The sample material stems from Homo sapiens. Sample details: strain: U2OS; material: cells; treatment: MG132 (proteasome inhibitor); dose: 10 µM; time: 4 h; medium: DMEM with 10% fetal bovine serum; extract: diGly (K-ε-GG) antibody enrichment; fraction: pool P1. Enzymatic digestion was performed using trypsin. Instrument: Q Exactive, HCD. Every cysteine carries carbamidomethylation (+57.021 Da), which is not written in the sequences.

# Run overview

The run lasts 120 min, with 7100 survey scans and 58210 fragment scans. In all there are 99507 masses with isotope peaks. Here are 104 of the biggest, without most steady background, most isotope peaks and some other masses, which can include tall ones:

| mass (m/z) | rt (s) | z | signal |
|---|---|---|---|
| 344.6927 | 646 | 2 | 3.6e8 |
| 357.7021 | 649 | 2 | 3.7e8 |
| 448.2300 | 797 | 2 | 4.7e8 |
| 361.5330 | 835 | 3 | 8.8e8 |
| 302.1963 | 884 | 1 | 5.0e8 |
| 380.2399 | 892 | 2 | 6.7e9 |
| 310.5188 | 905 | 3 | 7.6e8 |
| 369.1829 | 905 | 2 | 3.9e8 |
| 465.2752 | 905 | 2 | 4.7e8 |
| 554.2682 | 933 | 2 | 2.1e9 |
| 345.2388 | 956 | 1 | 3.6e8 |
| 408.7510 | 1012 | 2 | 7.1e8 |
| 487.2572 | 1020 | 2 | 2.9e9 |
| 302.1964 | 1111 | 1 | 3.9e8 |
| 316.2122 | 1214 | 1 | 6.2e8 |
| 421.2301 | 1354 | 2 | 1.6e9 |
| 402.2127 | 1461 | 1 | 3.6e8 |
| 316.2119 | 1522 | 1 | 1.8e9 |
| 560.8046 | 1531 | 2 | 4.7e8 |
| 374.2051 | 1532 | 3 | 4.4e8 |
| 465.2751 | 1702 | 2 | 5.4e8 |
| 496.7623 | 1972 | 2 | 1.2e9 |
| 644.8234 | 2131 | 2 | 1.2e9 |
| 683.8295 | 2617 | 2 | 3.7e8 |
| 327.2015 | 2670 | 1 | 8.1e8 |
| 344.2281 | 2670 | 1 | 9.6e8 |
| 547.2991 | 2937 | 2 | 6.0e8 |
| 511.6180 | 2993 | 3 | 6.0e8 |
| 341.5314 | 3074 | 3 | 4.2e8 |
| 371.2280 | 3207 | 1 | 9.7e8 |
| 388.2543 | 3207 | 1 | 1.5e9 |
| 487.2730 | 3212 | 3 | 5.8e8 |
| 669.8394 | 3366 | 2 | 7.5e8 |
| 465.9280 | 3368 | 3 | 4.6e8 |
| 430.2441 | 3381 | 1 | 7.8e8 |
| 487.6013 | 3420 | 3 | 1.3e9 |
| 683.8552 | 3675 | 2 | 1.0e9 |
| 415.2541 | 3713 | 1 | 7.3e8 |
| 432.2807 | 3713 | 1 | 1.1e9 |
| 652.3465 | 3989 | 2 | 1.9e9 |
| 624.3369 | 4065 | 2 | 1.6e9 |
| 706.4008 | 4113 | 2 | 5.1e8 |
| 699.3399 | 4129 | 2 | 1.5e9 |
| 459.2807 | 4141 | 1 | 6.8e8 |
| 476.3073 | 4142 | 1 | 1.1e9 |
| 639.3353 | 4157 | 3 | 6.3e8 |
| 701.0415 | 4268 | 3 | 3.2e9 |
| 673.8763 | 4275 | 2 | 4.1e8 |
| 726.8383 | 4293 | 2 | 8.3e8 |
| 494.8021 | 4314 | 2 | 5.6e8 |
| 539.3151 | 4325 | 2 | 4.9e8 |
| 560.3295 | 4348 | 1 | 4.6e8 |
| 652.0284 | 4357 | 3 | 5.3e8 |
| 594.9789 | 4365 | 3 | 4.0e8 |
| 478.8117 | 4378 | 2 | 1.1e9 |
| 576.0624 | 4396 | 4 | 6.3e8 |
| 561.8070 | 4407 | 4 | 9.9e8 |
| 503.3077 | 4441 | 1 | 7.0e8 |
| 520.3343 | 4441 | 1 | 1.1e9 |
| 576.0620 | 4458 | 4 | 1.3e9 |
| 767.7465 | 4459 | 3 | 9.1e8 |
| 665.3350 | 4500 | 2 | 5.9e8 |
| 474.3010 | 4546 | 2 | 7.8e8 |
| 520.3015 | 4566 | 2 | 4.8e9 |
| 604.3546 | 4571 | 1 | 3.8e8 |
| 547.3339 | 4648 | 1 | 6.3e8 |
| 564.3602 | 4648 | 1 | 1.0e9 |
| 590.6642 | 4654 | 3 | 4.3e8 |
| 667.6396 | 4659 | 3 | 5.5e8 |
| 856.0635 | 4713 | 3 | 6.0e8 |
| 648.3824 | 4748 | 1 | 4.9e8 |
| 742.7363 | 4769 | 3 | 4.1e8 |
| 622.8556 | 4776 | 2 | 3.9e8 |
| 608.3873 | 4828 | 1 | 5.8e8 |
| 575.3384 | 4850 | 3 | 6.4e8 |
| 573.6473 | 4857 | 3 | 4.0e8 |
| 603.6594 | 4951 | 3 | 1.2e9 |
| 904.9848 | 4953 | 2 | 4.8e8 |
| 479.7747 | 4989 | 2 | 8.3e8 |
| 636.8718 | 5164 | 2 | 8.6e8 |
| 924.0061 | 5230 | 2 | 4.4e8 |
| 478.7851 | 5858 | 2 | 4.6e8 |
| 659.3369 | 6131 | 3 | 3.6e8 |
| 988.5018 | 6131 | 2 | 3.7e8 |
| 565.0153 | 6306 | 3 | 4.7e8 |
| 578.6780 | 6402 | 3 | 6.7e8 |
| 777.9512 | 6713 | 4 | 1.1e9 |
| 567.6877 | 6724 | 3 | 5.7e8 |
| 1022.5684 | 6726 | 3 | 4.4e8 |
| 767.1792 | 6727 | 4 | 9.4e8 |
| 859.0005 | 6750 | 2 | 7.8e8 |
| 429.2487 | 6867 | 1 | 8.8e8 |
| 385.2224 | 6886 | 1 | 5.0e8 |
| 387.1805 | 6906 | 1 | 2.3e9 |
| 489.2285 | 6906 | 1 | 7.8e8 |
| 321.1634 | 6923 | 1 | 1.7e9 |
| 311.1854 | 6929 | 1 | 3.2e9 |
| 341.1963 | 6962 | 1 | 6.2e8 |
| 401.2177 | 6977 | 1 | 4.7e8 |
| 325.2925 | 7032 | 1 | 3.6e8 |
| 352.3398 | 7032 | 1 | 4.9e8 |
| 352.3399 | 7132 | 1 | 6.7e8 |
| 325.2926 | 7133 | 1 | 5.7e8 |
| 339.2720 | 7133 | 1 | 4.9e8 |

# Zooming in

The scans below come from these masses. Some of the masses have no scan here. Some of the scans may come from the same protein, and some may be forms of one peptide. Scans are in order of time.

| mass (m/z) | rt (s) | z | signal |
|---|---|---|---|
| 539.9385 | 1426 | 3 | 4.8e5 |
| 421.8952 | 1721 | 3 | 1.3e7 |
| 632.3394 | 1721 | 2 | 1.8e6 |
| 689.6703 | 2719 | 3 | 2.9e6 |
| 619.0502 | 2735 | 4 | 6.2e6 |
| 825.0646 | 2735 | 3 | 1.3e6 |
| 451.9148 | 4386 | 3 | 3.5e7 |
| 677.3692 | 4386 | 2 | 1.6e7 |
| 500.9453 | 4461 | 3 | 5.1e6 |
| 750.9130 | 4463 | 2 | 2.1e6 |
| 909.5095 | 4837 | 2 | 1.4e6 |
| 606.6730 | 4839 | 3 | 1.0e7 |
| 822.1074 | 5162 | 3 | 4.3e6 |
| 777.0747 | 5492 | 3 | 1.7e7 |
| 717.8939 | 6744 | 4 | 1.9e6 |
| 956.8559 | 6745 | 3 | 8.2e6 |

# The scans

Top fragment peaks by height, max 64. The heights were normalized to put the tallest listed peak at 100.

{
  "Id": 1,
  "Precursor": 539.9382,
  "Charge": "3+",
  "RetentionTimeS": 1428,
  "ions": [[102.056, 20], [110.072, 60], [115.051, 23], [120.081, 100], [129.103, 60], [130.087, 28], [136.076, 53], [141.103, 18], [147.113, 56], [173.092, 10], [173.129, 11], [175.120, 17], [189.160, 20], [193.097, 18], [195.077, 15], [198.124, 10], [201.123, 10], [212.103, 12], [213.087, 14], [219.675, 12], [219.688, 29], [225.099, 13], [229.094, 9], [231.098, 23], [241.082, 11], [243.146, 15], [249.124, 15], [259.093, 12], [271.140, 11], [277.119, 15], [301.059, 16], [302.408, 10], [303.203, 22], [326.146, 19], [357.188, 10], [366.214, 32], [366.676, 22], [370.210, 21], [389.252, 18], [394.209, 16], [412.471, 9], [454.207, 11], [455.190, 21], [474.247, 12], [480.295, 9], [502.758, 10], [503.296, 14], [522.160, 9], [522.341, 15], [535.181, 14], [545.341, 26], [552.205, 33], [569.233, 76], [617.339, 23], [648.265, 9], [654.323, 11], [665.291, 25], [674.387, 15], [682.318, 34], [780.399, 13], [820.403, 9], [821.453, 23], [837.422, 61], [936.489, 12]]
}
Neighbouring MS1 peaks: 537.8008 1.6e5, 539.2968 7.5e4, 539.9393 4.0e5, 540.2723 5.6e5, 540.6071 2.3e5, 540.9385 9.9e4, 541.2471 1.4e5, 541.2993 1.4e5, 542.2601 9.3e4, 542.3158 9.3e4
ID: PNNENIVGYNNK(gg)K
Estimated probability: 99%
Source protein: Pre-mRNA-processing-splicing factor 8 (PRPF8, Q6P2Q9)
Fragment annotation: 147.113 [y1+ +K] | 389.252 [y2+ +K(gg)] | 503.296 [y3+ +N] | 617.339 [y4+ +N] | 780.399 [y5+ +Y] | 837.422 [y6+ +G] | 936.489 [y7+ +V] | 212.103 [b2+ +PN] | 326.146 [b3+ +N] | 455.190 [b4+ +E] | 569.233 [b5+ +N] | 682.318 [b6+ +I] | 129.103 [y1-H2O+] | 130.087 [y1-NH3+] | 195.077 [b2-NH3+] | 552.205 [b5-NH3+] | 665.291 [b6-NH3+] | 820.403 [b8-H2O+] | 654.323 [a6+] | 102.056 [Imm-E] | 136.076 [Imm-Y]

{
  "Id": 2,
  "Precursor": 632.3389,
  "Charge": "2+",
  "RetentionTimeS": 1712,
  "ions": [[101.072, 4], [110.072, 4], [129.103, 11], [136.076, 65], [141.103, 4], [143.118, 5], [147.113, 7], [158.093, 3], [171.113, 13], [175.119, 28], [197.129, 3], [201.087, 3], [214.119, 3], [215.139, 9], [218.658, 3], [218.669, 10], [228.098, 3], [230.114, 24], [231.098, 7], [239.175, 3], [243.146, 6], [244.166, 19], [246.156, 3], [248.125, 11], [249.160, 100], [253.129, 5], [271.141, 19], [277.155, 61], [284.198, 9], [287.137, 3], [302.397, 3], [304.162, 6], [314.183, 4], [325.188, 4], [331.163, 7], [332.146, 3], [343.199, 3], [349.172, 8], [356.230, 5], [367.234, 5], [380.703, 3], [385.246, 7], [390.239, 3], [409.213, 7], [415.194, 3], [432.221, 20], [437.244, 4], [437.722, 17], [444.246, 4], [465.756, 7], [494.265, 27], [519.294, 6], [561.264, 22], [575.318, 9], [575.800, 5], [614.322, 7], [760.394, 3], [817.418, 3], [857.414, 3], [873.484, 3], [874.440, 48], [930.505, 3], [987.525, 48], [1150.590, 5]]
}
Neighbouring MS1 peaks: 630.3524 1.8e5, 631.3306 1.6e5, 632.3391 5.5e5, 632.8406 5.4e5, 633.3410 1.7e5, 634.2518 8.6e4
ID: LYLK(gg)AEQER
Estimated probability: 99%
Source protein: Pre-mRNA-processing-splicing factor 8 (PRPF8, Q6P2Q9)
Fragment annotation: 175.119 [y1+ +R] | 304.162 [y2+ +E] | 432.221 [y3+ +Q] | 561.264 [y4+ +E] | 874.440 [y6+ +K(gg)A] | 437.722 [y6++] | 987.525 [y7+ +L] | 494.265 [y7++] | 1150.590 [y8+ +Y] | 575.800 [y8++] | 277.155 [b2+ +LY] | 390.239 [b3+ +L] | 158.093 [y1-NH3+] | 287.137 [y2-NH3+] | 415.194 [y3-NH3+] | 857.414 [y6-NH3+] | 249.160 [a2+] | 201.087 [internal-AE] | 314.183 [internal-K(gg)A] | 356.230 [internal-LK(gg)] | 519.294 [internal-YLK(gg)] | 101.072 [Imm-Q] | 136.076 [Imm-Y]

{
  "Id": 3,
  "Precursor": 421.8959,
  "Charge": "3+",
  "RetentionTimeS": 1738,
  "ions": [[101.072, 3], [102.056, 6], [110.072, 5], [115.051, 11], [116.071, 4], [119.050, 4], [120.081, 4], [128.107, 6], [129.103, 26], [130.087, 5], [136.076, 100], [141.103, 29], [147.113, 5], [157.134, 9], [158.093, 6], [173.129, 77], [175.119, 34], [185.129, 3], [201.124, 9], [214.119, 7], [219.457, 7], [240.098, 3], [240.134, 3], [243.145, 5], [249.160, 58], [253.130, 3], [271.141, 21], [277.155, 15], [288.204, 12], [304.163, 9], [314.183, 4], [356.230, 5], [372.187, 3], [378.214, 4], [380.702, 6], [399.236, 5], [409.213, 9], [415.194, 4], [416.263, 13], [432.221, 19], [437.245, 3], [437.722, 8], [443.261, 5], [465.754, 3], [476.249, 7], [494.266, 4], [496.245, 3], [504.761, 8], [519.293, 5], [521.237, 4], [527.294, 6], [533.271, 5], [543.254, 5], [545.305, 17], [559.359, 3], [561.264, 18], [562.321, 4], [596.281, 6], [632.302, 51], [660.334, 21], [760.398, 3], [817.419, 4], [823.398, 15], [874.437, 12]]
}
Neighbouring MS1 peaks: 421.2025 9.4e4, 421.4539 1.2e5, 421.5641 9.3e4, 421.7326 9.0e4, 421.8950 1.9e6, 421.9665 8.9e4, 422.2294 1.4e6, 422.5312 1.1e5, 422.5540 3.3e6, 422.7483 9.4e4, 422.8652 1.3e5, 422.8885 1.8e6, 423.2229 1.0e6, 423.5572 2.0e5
Same neutral mass as scan 2, at another charge and at about the same time. Shared peaks include that scan's b2+, y1+, y2+, y3+, y4+, y6+, y6++ and y7++.
ID: LYLK(gg)AEQER
Estimated probability: 99%
Source protein: Pre-mRNA-processing-splicing factor 8 (PRPF8, Q6P2Q9)
Fragment annotation: 175.119 [y1+ +R] | 304.163 [y2+ +E] | 432.221 [y3+ +Q] | 561.264 [y4+ +E] | 632.302 [y5+ +A] | 874.437 [y6+ +K(gg)] | 437.722 [y6++] | 494.266 [y7++ +L] | 277.155 [b2+ +LY] | 158.093 [y1-NH3+] | 415.194 [y3-NH3+] | 543.254 [y4-H2O+] | 249.160 [a2+] | 314.183 [internal-K(gg)A] | 356.230 [internal-LK(gg)] | 519.293 [internal-YLK(gg)] | 101.072 [Imm-Q] | 102.056 [Imm-E] | 136.076 [Imm-Y]

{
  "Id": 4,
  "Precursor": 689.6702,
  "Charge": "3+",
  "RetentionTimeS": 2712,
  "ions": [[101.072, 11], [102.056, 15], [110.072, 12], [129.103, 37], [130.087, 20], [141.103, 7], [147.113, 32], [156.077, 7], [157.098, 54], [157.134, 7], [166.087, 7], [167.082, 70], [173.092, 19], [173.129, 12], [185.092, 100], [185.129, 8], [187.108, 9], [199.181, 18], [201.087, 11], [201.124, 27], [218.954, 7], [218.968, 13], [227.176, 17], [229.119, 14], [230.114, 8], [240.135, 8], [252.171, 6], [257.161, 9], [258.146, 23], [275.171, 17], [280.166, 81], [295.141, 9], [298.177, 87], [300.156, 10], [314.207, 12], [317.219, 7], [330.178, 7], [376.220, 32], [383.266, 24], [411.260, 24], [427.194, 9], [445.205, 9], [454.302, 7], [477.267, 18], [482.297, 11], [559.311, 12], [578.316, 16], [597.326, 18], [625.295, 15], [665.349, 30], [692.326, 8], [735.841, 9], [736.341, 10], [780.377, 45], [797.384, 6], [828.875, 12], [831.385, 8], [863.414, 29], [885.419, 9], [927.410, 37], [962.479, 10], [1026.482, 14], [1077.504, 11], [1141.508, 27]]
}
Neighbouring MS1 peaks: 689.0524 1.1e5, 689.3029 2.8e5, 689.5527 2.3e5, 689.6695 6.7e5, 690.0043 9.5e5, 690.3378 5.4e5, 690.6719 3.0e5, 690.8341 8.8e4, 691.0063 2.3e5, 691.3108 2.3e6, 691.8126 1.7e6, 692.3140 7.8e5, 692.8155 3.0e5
ID: PSLLADSK(gg)DVM(ox)DSTTTQK
Estimated probability: 99%
Source protein: Pre-mRNA-processing-splicing factor 8 (PRPF8, Q6P2Q9)
Fragment annotation: 147.113 [y1+ +K] | 275.171 [y2+ +Q] | 376.220 [y3+ +T] | 477.267 [y4+ +T] | 578.316 [y5+ +T] | 665.349 [y6+ +S] | 780.377 [y7+ +D] | 927.410 [y8+ +M(ox)] | 1026.482 [y9+ +V] | 1141.508 [y10+ +D] | 692.326 [y11++ +K(gg)] | 735.841 [y12++ +S] | 828.875 [y14++ +AD] | 885.419 [y15++ +L] | 185.092 [b2+ +PS] | 298.177 [b3+ +L] | 411.260 [b4+ +L] | 482.297 [b5+ +A] | 597.326 [b6+ +D] | 129.103 [y1-H2O+] | 130.087 [y1-NH3+] | 257.161 [y2-H2O+] | 258.146 [y2-NH3+] | 863.414 [y8-CH4SO+] | 962.479 [y9-CH4SO+] | 1077.504 [y10-CH4SO+] | 167.082 [b2-H2O+] | 280.166 [b3-H2O+] | 736.341 [b13-H2O++] | 157.098 [a2+] | 383.266 [a4+] | 454.302 [a5+] | 157.134 [internal-LA-CO] | 173.129 [internal-SL-CO] | 185.129 [internal-LA] | 199.181 [internal-LL-CO] | 201.124 [internal-SL] | 227.176 [internal-LL] | 230.114 [internal-TQ] | 300.156 [internal-LAD] | 314.207 [internal-SLL] | 330.178 [internal-SK(gg)] | 427.194 [internal-DSK(gg)-H2O] | 445.205 [internal-DSK(gg)] | 101.072 [Imm-Q]

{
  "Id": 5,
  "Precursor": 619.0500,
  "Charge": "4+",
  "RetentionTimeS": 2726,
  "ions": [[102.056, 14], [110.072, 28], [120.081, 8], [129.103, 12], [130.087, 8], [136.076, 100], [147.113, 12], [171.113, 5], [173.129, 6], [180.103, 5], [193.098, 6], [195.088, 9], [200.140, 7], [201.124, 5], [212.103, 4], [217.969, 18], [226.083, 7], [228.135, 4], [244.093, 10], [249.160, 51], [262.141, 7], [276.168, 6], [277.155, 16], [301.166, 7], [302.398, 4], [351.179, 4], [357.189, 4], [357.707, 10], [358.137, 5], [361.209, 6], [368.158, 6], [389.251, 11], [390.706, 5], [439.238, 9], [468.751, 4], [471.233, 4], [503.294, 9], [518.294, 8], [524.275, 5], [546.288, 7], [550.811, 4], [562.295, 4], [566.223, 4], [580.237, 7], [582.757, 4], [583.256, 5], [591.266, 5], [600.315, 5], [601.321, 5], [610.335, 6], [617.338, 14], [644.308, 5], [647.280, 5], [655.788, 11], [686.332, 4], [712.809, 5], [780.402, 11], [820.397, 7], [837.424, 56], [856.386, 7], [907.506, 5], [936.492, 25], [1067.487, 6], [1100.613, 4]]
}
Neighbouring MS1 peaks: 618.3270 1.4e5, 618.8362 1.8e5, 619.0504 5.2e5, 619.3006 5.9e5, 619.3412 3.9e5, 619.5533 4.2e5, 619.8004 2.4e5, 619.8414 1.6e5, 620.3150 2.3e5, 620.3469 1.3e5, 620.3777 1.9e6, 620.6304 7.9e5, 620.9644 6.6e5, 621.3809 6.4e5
Against scan 1, this peptide measures about 855.38 Da heavier. Shared peaks include that scan's y1+, y2+, y3+, y4+, y5+, y6+ and y7+. Moved by the same mass: that scan's b2+ to 1067.487 (b9+ here).
ID: YLTEHPDPNNENIVGYNNK(gg)K
Estimated probability: 99%
Source protein: Pre-mRNA-processing-splicing factor 8 (PRPF8, Q6P2Q9)
Fragment annotation: 147.113 [y1+ +K] | 389.251 [y2+ +K(gg)] | 503.294 [y3+ +N] | 617.338 [y4+ +N] | 780.402 [y5+ +Y] | 390.706 [y5++] | 837.424 [y6+ +G] | 936.492 [y7+ +V] | 468.751 [y7++] | 277.155 [b2+ +YL] | 644.308 [b5+ +TEH] | 856.386 [b7+ +PD] | 1067.487 [b9+ +PN] | 591.266 [b10++ +N] | 655.788 [b11++ +E] | 712.809 [b12++ +N] | 129.103 [y1-H2O+] | 130.087 [y1-NH3+] | 600.315 [y4-NH3+] | 820.397 [y6-NH3+] | 582.757 [b10-NH3++] | 647.280 [b11-NH3++] | 249.160 [a2+] | 200.140 [internal-NI-CO] | 212.103 [internal-PN] | 226.083 [internal-NE-H2O] | 228.135 [internal-NI] | 244.093 [internal-NE] | 357.189 [internal-NK(gg)] | 358.137 [internal-NNE] | 368.158 [internal-TEH] | 471.233 [internal-NNK(gg)] | 102.056 [Imm-E] | 110.072 [Imm-H] | 136.076 [Imm-Y] | 583.256 [b10-NH3++ 13C]

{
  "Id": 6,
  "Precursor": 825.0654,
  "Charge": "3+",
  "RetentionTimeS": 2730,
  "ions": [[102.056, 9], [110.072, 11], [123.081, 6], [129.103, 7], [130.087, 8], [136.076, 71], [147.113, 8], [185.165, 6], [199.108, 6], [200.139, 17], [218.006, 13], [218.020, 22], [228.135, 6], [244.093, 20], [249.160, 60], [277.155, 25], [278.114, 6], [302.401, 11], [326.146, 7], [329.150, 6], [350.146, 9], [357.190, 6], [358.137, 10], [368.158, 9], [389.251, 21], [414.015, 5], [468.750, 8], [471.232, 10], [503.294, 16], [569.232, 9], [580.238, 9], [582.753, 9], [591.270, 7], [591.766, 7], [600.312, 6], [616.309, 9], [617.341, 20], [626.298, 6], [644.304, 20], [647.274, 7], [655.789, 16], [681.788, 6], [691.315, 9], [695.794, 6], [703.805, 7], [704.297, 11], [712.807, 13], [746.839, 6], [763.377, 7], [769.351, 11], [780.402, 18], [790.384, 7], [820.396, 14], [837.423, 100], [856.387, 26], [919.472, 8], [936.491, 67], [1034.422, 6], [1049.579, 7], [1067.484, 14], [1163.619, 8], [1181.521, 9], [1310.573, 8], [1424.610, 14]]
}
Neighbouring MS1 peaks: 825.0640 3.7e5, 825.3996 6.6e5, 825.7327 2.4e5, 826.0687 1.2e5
The same neutral mass as scan 5, at another charge and at about the same time. The peaks in common include scan 5's y1+, y2+, y3+, y4+, y5+, y6+, y7+ and y7++.
ID: YLTEHPDPNNENIVGYNNK(gg)K
Estimated probability: 99%
Source protein: Pre-mRNA-processing-splicing factor 8 (PRPF8, Q6P2Q9)
Fragment annotation: 147.113 [y1+ +K] | 389.251 [y2+ +K(gg)] | 503.294 [y3+ +N] | 617.341 [y4+ +N] | 780.402 [y5+ +Y] | 837.423 [y6+ +G] | 936.491 [y7+ +V] | 468.750 [y7++] | 1049.579 [y8+ +I] | 1163.619 [y9+ +N] | 277.155 [b2+ +YL] | 644.304 [b5+ +TEH] | 856.387 [b7+ +PD] | 1067.484 [b9+ +PN] | 1181.521 [b10+ +N] | 591.270 [b10++] | 1310.573 [b11+ +E] | 655.789 [b11++] | 1424.610 [b12+ +N] | 712.807 [b12++] | 769.351 [b13++ +I] | 129.103 [y1-H2O+] | 130.087 [y1-NH3+] | 600.312 [y4-NH3+] | 763.377 [y5-NH3+] | 820.396 [y6-NH3+] | 919.472 [y7-NH3+] | 626.298 [b5-H2O+] | 582.753 [b10-NH3++] | 647.274 [b11-NH3++] | 703.805 [b12-H2O++] | 704.297 [b12-NH3++] | 249.160 [a2+] | 616.309 [a5+] | 200.139 [internal-NI-CO] | 228.135 [internal-NI] | 244.093 [internal-NE] | 278.114 [internal-YN] | 326.146 [internal-PNN] | 350.146 [internal-HPD] | 357.190 [internal-NK(gg)] | 358.137 [internal-NNE] | 368.158 [internal-TEH] | 471.232 [internal-NNK(gg)] | 569.232 [internal-PNNEN] | 102.056 [Imm-E] | 110.072 [Imm-H] | 136.076 [Imm-Y]

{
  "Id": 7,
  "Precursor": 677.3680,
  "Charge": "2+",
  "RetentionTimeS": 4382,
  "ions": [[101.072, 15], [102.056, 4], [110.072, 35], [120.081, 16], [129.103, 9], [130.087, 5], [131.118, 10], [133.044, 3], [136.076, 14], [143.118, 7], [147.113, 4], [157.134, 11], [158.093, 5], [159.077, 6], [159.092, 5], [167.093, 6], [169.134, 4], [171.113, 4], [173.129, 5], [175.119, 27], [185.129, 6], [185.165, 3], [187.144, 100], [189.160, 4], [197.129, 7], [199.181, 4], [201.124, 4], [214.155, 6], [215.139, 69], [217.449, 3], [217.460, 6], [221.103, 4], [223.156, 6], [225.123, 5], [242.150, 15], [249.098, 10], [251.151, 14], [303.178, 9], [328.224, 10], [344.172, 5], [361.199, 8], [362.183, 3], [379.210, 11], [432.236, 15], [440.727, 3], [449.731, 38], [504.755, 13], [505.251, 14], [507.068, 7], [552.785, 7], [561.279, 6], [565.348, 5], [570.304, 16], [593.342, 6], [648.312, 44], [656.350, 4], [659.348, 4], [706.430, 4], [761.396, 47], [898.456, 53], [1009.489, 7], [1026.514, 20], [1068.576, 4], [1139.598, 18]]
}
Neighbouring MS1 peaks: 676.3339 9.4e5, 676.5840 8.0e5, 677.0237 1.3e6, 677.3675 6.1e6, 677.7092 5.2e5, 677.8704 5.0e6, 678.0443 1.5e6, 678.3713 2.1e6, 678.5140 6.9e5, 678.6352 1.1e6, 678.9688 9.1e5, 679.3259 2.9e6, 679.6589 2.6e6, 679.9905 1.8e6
ID: TILQHLSEAWR
Estimated probability: 99%
Source protein: Pre-mRNA-processing-splicing factor 8 (PRPF8, Q6P2Q9)
Fragment annotation: 175.119 [y1+ +R] | 361.199 [y2+ +W] | 432.236 [y3+ +A] | 561.279 [y4+ +E] | 648.312 [y5+ +S] | 761.396 [y6+ +L] | 898.456 [y7+ +H] | 449.731 [y7++] | 1026.514 [y8+ +Q] | 1139.598 [y9+ +L] | 570.304 [y9++] | 215.139 [b2+ +TI] | 328.224 [b3+ +L] | 593.342 [b5+ +QH] | 706.430 [b6+ +L] | 158.093 [y1-NH3+] | 344.172 [y2-NH3+] | 440.727 [y7-H2O++] | 1009.489 [y8-NH3+] | 504.755 [y8-H2O++] | 505.251 [y8-NH3++] | 197.129 [b2-H2O+] | 187.144 [a2+] | 565.348 [a5+] | 173.129 [internal-LS-CO] | 201.124 [internal-LS] | 214.155 [internal-LQ-CO] | 223.156 [internal-HL-CO] | 242.150 [internal-LQ] | 251.151 [internal-HL] | 379.210 [internal-LQH] | 101.072 [Imm-Q] | 102.056 [Imm-E] | 110.072 [Imm-H] | 159.092 [Imm-W]

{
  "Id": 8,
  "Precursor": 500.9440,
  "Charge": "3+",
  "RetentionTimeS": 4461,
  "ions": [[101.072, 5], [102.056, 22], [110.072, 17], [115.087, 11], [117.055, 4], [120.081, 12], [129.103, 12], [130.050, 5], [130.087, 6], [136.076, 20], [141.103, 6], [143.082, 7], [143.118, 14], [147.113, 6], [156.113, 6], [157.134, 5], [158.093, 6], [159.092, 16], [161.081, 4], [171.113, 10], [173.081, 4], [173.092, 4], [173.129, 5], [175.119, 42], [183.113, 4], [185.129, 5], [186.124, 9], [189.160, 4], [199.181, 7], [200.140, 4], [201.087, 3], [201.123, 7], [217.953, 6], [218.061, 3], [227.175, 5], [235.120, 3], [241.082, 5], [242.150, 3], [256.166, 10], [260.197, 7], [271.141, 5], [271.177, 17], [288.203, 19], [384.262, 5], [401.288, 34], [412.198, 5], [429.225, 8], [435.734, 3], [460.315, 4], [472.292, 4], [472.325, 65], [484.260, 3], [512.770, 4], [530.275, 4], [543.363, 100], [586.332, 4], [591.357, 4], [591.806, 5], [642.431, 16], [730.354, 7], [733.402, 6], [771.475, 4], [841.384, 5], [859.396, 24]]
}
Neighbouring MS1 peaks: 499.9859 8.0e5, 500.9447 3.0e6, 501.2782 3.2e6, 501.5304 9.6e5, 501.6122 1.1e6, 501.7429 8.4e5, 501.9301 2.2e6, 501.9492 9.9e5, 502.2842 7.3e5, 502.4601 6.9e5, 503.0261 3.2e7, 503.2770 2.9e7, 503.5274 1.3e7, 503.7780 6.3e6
ID: WK(gg)TAEEVAALIR
Estimated probability: 99%
Source protein: Pre-mRNA-processing-splicing factor 8 (PRPF8, Q6P2Q9)
Fragment annotation: 175.119 [y1+ +R] | 288.203 [y2+ +I] | 401.288 [y3+ +L] | 472.325 [y4+ +A] | 543.363 [y5+ +A] | 642.431 [y6+ +V] | 771.475 [y7+ +E] | 429.225 [b2+ +WK(gg)] | 530.275 [b3+ +T] | 730.354 [b5+ +AE] | 859.396 [b6+ +E] | 158.093 [y1-NH3+] | 271.177 [y2-NH3+] | 384.262 [y3-NH3+] | 412.198 [b2-NH3+] | 841.384 [b6-H2O+] | 115.087 [internal-AA-CO] | 143.082 [internal-AA] | 143.118 [internal-VA-CO] | 157.134 [internal-AL-CO] | 171.113 [internal-VA] | 173.092 [internal-TA] | 185.129 [internal-AL] | 199.181 [internal-LI-CO] | 201.087 [internal-AE] | 227.175 [internal-LI] | 242.150 [internal-VAA] | 256.166 [internal-AAL] | 102.056 [Imm-E] | 159.092 [Imm-W]

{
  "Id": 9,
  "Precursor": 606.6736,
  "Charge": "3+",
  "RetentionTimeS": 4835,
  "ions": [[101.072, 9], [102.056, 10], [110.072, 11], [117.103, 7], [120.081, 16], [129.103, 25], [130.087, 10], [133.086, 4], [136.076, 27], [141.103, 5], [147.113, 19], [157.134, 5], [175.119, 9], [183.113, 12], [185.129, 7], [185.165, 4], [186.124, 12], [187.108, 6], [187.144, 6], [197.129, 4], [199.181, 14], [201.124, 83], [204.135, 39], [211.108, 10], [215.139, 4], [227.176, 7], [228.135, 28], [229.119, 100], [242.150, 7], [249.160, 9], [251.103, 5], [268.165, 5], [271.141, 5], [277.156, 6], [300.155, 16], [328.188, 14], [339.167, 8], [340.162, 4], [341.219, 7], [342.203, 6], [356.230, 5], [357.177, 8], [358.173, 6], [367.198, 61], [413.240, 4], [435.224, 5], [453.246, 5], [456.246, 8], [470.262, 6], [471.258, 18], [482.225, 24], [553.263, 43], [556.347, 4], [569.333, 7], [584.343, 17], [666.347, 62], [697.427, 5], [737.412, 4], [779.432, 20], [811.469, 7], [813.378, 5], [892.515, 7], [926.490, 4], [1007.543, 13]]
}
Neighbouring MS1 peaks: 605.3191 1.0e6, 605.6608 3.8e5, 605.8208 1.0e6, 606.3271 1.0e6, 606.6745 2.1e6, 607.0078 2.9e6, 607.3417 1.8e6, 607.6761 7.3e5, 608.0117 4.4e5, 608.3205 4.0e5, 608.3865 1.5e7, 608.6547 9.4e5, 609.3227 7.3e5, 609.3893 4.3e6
ID: VEVQLK(gg)DLILADYGK
Estimated probability: 99%
Source protein: Pre-mRNA-processing-splicing factor 8 (PRPF8, Q6P2Q9)
Fragment annotation: 147.113 [y1+ +K] | 204.135 [y2+ +G] | 367.198 [y3+ +Y] | 482.225 [y4+ +D] | 553.263 [y5+ +A] | 666.347 [y6+ +L] | 779.432 [y7+ +I] | 892.515 [y8+ +L] | 1007.543 [y9+ +D] | 229.119 [b2+ +VE] | 328.188 [b3+ +V] | 456.246 [b4+ +Q] | 569.333 [b5+ +L] | 811.469 [b6+ +K(gg)] | 926.490 [b7+ +D] | 129.103 [y1-H2O+] | 130.087 [y1-NH3+] | 186.124 [y2-H2O+] | 187.108 [y2-NH3+] | 211.108 [b2-H2O+] | 201.124 [a2+] | 157.134 [internal-LA-CO] | 185.129 [internal-LA] | 199.181 [internal-LI-CO] | 227.176 [internal-LI] | 228.135 [internal-VQ] | 242.150 [internal-QL] | 300.155 [internal-LAD] | 339.167 [internal-EVQ-H2O] | 341.219 [internal-VQL] | 342.203 [internal-DLI] | 356.230 [internal-LK(gg)] | 357.177 [internal-EVQ] | 358.173 [internal-K(gg)D] | 413.240 [internal-ILAD] | 470.262 [internal-EVQL] | 471.258 [internal-LK(gg)D] | 584.343 [internal-LK(gg)DL] | 101.072 [Imm-Q] | 102.056 [Imm-E] | 136.076 [Imm-Y]

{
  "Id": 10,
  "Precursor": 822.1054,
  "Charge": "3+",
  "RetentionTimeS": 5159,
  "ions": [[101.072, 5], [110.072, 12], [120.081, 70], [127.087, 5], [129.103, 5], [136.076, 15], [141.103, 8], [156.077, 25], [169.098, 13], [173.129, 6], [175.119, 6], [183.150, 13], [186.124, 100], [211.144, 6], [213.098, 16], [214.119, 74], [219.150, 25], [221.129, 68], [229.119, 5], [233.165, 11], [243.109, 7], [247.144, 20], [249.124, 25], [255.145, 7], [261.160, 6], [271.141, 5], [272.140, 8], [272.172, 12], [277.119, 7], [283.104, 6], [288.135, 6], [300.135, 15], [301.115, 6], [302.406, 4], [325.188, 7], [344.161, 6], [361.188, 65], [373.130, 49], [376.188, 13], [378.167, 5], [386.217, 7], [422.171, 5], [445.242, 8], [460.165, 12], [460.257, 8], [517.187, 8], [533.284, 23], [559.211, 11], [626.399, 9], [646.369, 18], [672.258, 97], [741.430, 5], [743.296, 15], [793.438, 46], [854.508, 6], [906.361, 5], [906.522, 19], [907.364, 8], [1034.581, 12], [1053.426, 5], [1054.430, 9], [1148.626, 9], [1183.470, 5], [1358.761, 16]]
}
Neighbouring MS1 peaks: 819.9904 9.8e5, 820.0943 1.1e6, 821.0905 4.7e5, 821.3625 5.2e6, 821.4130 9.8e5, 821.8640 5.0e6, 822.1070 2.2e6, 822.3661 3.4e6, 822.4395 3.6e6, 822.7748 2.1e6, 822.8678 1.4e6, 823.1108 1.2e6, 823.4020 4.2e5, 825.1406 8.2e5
ID: TFEGNLTTK(gg)PINGAIFIFNPR
Estimated probability: 99%
Source protein: Pre-mRNA-processing-splicing factor 8 (PRPF8, Q6P2Q9)
Fragment annotation: 175.119 [y1+ +R] | 272.172 [y2+ +P] | 386.217 [y3+ +N] | 533.284 [y4+ +F] | 646.369 [y5+ +I] | 793.438 [y6+ +F] | 906.522 [y7+ +I] | 1034.581 [y9+ +GA] | 1148.626 [y10+ +N] | 1358.761 [y12+ +PI] | 249.124 [b2+ +TF] | 378.167 [b3+ +E] | 255.145 [y2-NH3+] | 221.129 [a2+] | 243.109 [internal-NGA] | 283.104 [internal-EGN-H2O] | 301.115 [internal-EGN] | 325.188 [internal-PIN] | 445.242 [internal-TTK(gg)] | 120.081 [Imm-F]

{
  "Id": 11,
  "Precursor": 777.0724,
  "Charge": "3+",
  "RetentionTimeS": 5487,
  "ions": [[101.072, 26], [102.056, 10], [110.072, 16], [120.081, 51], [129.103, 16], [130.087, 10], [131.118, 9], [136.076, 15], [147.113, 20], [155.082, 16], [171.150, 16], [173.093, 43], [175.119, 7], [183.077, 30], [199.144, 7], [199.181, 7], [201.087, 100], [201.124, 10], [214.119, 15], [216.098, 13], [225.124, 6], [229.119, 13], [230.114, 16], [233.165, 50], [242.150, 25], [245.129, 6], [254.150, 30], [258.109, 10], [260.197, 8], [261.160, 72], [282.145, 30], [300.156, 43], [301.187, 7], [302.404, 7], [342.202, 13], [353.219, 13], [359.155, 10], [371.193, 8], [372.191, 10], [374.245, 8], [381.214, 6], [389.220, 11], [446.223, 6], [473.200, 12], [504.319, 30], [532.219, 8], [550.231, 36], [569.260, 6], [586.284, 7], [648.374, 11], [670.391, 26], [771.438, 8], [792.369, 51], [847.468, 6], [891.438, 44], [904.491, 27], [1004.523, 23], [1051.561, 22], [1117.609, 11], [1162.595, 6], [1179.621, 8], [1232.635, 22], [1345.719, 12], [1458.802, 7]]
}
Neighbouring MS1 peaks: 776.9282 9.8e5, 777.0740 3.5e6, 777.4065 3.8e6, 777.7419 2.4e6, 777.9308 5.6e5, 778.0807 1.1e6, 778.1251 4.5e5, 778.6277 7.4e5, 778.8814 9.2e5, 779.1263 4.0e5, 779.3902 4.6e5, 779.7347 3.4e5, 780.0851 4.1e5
ID: EAVVNTQELLDLLVK(gg)CENK
Estimated probability: 99%
Source protein: Pre-mRNA-processing-splicing factor 8 (PRPF8, Q6P2Q9)
Fragment annotation: 147.113 [y1+ +K] | 261.160 [y2+ +N] | 550.231 [y4+ +CE] | 792.369 [y5+ +K(gg)] | 891.438 [y6+ +V] | 446.223 [y6++] | 1004.523 [y7+ +L] | 1117.609 [y8+ +L] | 1232.635 [y9+ +D] | 1345.719 [y10+ +L] | 1458.802 [y11+ +L] | 201.087 [b2+ +EA] | 300.156 [b3+ +V] | 129.103 [y1-H2O+] | 130.087 [y1-NH3+] | 372.191 [y3-H2O+] | 532.219 [y4-H2O+] | 183.077 [b2-H2O+] | 282.145 [b3-H2O+] | 381.214 [b4-H2O+] | 102.056 [a1+] | 173.093 [a2+] | 171.150 [internal-VV-CO] | 199.144 [internal-VV] | 201.124 [internal-LD-CO] | 214.119 [internal-VN] | 216.098 [internal-NT] | 229.119 [internal-LD] | 230.114 [internal-TQ] | 258.109 [internal-QE] | 342.202 [internal-LLD] | 359.155 [internal-TQE] | 371.193 [internal-QEL] | 473.200 [internal-NTQE] | 101.072 [Imm-Q]

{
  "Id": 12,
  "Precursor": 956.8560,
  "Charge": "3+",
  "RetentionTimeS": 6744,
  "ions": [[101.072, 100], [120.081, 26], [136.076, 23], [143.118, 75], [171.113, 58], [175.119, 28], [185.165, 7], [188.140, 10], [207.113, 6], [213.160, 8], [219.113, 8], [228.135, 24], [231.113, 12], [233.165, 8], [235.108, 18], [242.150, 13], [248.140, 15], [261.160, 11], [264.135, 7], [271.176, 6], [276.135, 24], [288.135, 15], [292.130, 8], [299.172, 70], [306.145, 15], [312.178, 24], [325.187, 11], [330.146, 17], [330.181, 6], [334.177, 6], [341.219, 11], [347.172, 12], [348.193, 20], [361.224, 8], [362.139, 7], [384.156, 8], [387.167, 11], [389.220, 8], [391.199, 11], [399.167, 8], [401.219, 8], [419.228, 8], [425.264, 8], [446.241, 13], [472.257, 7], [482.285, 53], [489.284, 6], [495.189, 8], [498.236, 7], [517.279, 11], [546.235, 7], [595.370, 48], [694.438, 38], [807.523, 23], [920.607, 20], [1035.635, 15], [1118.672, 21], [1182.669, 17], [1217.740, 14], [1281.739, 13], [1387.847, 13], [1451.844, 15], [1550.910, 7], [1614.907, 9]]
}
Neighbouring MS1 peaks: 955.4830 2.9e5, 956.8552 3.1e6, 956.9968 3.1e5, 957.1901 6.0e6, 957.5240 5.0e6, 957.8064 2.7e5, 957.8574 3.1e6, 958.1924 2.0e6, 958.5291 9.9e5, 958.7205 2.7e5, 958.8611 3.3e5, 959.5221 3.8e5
ID: GLQFASFIVQYYGLVM(ox)DLLVLGLHR
Estimated probability: 99%
Source protein: Pre-mRNA-processing-splicing factor 8 (PRPF8, Q6P2Q9)
Fragment annotation: 175.119 [y1+ +R] | 312.178 [y2+ +H] | 425.264 [y3+ +L] | 482.285 [y4+ +G] | 595.370 [y5+ +L] | 694.438 [y6+ +V] | 807.523 [y7+ +L] | 920.607 [y8+ +L] | 1035.635 [y9+ +D] | 1182.669 [y10+ +M(ox)] | 1281.739 [y11+ +V] | 1451.844 [y13+ +GL] | 1614.907 [y14+ +Y] | 171.113 [b2+ +GL] | 299.172 [b3+ +Q] | 446.241 [b4+ +F] | 517.279 [b5+ +A] | 1118.672 [y10-CH4SO+] | 1217.740 [y11-CH4SO+] | 1387.847 [y13-CH4SO+] | 1550.910 [y14-CH4SO+] | 143.118 [a2+] | 271.176 [a3+] | 489.284 [a5+] | 185.165 [internal-IV-CO] | 207.113 [internal-SF-CO] | 213.160 [internal-IV] | 219.113 [internal-FA] | 228.135 [internal-VQ] | 233.165 [internal-FI-CO] | 235.108 [internal-SF] | 242.150 [internal-LQ] | 248.140 [internal-QF-CO] | 261.160 [internal-FI] | 264.135 [internal-QY-CO] | 276.135 [internal-QF] | 288.135 [internal-FAS-H2O] | 292.130 [internal-QY] | 306.145 [internal-FAS] | 330.181 [internal-SFI-H2O] | 334.177 [internal-YGL] | 341.219 [internal-IVQ] | 347.172 [internal-QFA] | 348.193 [internal-SFI] | 362.139 [internal-VM(ox)D] | 384.156 [internal-YYG] | 389.220 [internal-LQF] | 391.199 [internal-VQY] | 419.228 [internal-ASFI] | 101.072 [Imm-Q] | 120.081 [Imm-F] | 136.076 [Imm-Y]

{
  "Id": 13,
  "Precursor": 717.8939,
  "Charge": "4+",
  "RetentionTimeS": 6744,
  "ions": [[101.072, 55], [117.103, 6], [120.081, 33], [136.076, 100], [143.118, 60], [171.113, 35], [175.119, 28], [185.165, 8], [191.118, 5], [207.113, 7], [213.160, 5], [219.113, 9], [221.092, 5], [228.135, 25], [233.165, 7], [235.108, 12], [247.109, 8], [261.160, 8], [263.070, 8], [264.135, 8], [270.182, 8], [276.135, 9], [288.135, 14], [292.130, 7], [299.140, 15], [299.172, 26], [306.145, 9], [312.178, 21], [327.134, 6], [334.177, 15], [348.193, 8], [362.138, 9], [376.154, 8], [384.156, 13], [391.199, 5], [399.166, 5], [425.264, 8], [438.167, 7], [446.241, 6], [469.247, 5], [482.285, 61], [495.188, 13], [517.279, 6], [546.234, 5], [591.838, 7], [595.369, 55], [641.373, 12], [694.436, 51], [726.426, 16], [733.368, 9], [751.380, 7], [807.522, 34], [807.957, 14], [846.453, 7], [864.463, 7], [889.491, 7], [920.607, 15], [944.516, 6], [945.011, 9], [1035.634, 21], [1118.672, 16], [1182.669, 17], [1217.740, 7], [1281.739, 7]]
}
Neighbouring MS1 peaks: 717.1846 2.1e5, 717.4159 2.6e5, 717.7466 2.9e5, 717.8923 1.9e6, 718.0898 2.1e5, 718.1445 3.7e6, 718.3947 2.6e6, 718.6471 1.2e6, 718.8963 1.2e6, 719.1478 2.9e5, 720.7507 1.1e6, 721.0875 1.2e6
Same neutral mass as scan 12, in a different charge state and at about the same time. Recurring here: that scan's y4+, y5+, y6+, y7+, y8+, y9+, y10+ and y11+.
ID: GLQFASFIVQYYGLVM(ox)DLLVLGLHR
Estimated probability: 99%
Source protein: Pre-mRNA-processing-splicing factor 8 (PRPF8, Q6P2Q9)
Fragment annotation: 175.119 [y1+ +R] | 312.178 [y2+ +H] | 425.264 [y3+ +L] | 482.285 [y4+ +G] | 595.369 [y5+ +L] | 694.436 [y6+ +V] | 807.522 [y7+ +L] | 920.607 [y8+ +L] | 1035.634 [y9+ +D] | 1182.669 [y10+ +M(ox)] | 591.838 [y10++] | 1281.739 [y11+ +V] | 641.373 [y11++] | 726.426 [y13++ +GL] | 807.957 [y14++ +Y] | 889.491 [y15++ +Y] | 171.113 [b2+ +GL] | 299.172 [b3+ +Q] | 446.241 [b4+ +F] | 517.279 [b5+ +A] | 751.380 [b7+ +SF] | 864.463 [b8+ +I] | 1118.672 [y10-CH4SO+] | 1217.740 [y11-CH4SO+] | 944.516 [y16-H2O++] | 945.011 [y16-NH3++] | 733.368 [b7-H2O+] | 846.453 [b8-H2O+] | 143.118 [a2+] | 185.165 [internal-IV-CO] | 191.118 [internal-FA-CO] | 207.113 [internal-SF-CO] | 213.160 [internal-IV] | 219.113 [internal-FA] | 221.092 [internal-YG] | 228.135 [internal-VQ] | 233.165 [internal-FI-CO] | 235.108 [internal-SF] | 261.160 [internal-FI] | 263.070 [internal-M(ox)D] | 264.135 [internal-QY-CO] | 270.182 [internal-GLV] | 276.135 [internal-QF] | 288.135 [internal-FAS-H2O] | 292.130 [internal-QY] | 299.140 [internal-YY-CO] | 306.145 [internal-FAS] | 327.134 [internal-YY] | 334.177 [internal-YGL] | 348.193 [internal-SFI] | 362.138 [internal-VM(ox)D] | 376.154 [internal-M(ox)DL] | 384.156 [internal-YYG] | 391.199 [internal-VQY] | 101.072 [Imm-Q] | 120.081 [Imm-F] | 136.076 [Imm-Y]

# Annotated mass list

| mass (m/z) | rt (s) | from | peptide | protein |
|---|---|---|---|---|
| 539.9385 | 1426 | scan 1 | PNNENIVGYNNK(gg)K | PRPF8 |
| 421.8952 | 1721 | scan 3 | LYLK(gg)AEQER | PRPF8 |
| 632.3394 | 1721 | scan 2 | LYLK(gg)AEQER | PRPF8 |
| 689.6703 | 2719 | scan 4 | PSLLADSK(gg)DVM(ox)DSTTTQK | PRPF8 |
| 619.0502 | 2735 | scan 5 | YLTEHPDPNNENIVGYNNK(gg)K | PRPF8 |
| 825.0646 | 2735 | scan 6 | YLTEHPDPNNENIVGYNNK(gg)K | PRPF8 |
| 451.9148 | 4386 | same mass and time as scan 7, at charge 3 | TILQHLSEAWR | PRPF8 |
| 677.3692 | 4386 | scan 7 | TILQHLSEAWR | PRPF8 |
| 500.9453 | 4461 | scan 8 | WK(gg)TAEEVAALIR | PRPF8 |
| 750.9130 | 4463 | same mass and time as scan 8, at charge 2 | WK(gg)TAEEVAALIR | PRPF8 |
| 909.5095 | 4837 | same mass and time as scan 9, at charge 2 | VEVQLK(gg)DLILADYGK | PRPF8 |
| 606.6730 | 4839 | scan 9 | VEVQLK(gg)DLILADYGK | PRPF8 |
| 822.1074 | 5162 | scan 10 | TFEGNLTTK(gg)PINGAIFIFNPR | PRPF8 |
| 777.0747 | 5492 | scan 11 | EAVVNTQELLDLLVK(gg)CENK | PRPF8 |
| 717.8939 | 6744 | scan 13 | GLQFASFIVQYYGLVM(ox)DLLVLGLHR | PRPF8 |
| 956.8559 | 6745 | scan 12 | GLQFASFIVQYYGLVM(ox)DLLVLGLHR | PRPF8 |

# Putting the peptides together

- Scans 1, 2, 3, 4, 5, 6, 7, 8, 9, 10, 11, 12 and 13: 10 peptides of Pre-mRNA-processing-splicing factor 8 (PRPF8, Q6P2Q9). These scans cover residues 708-718, 782-790, 1033-1057, 1113-1132, 1276-1294, 1642-1659, 1793-1813, 1839-1850 and 1979-1993 of its 2335 residues.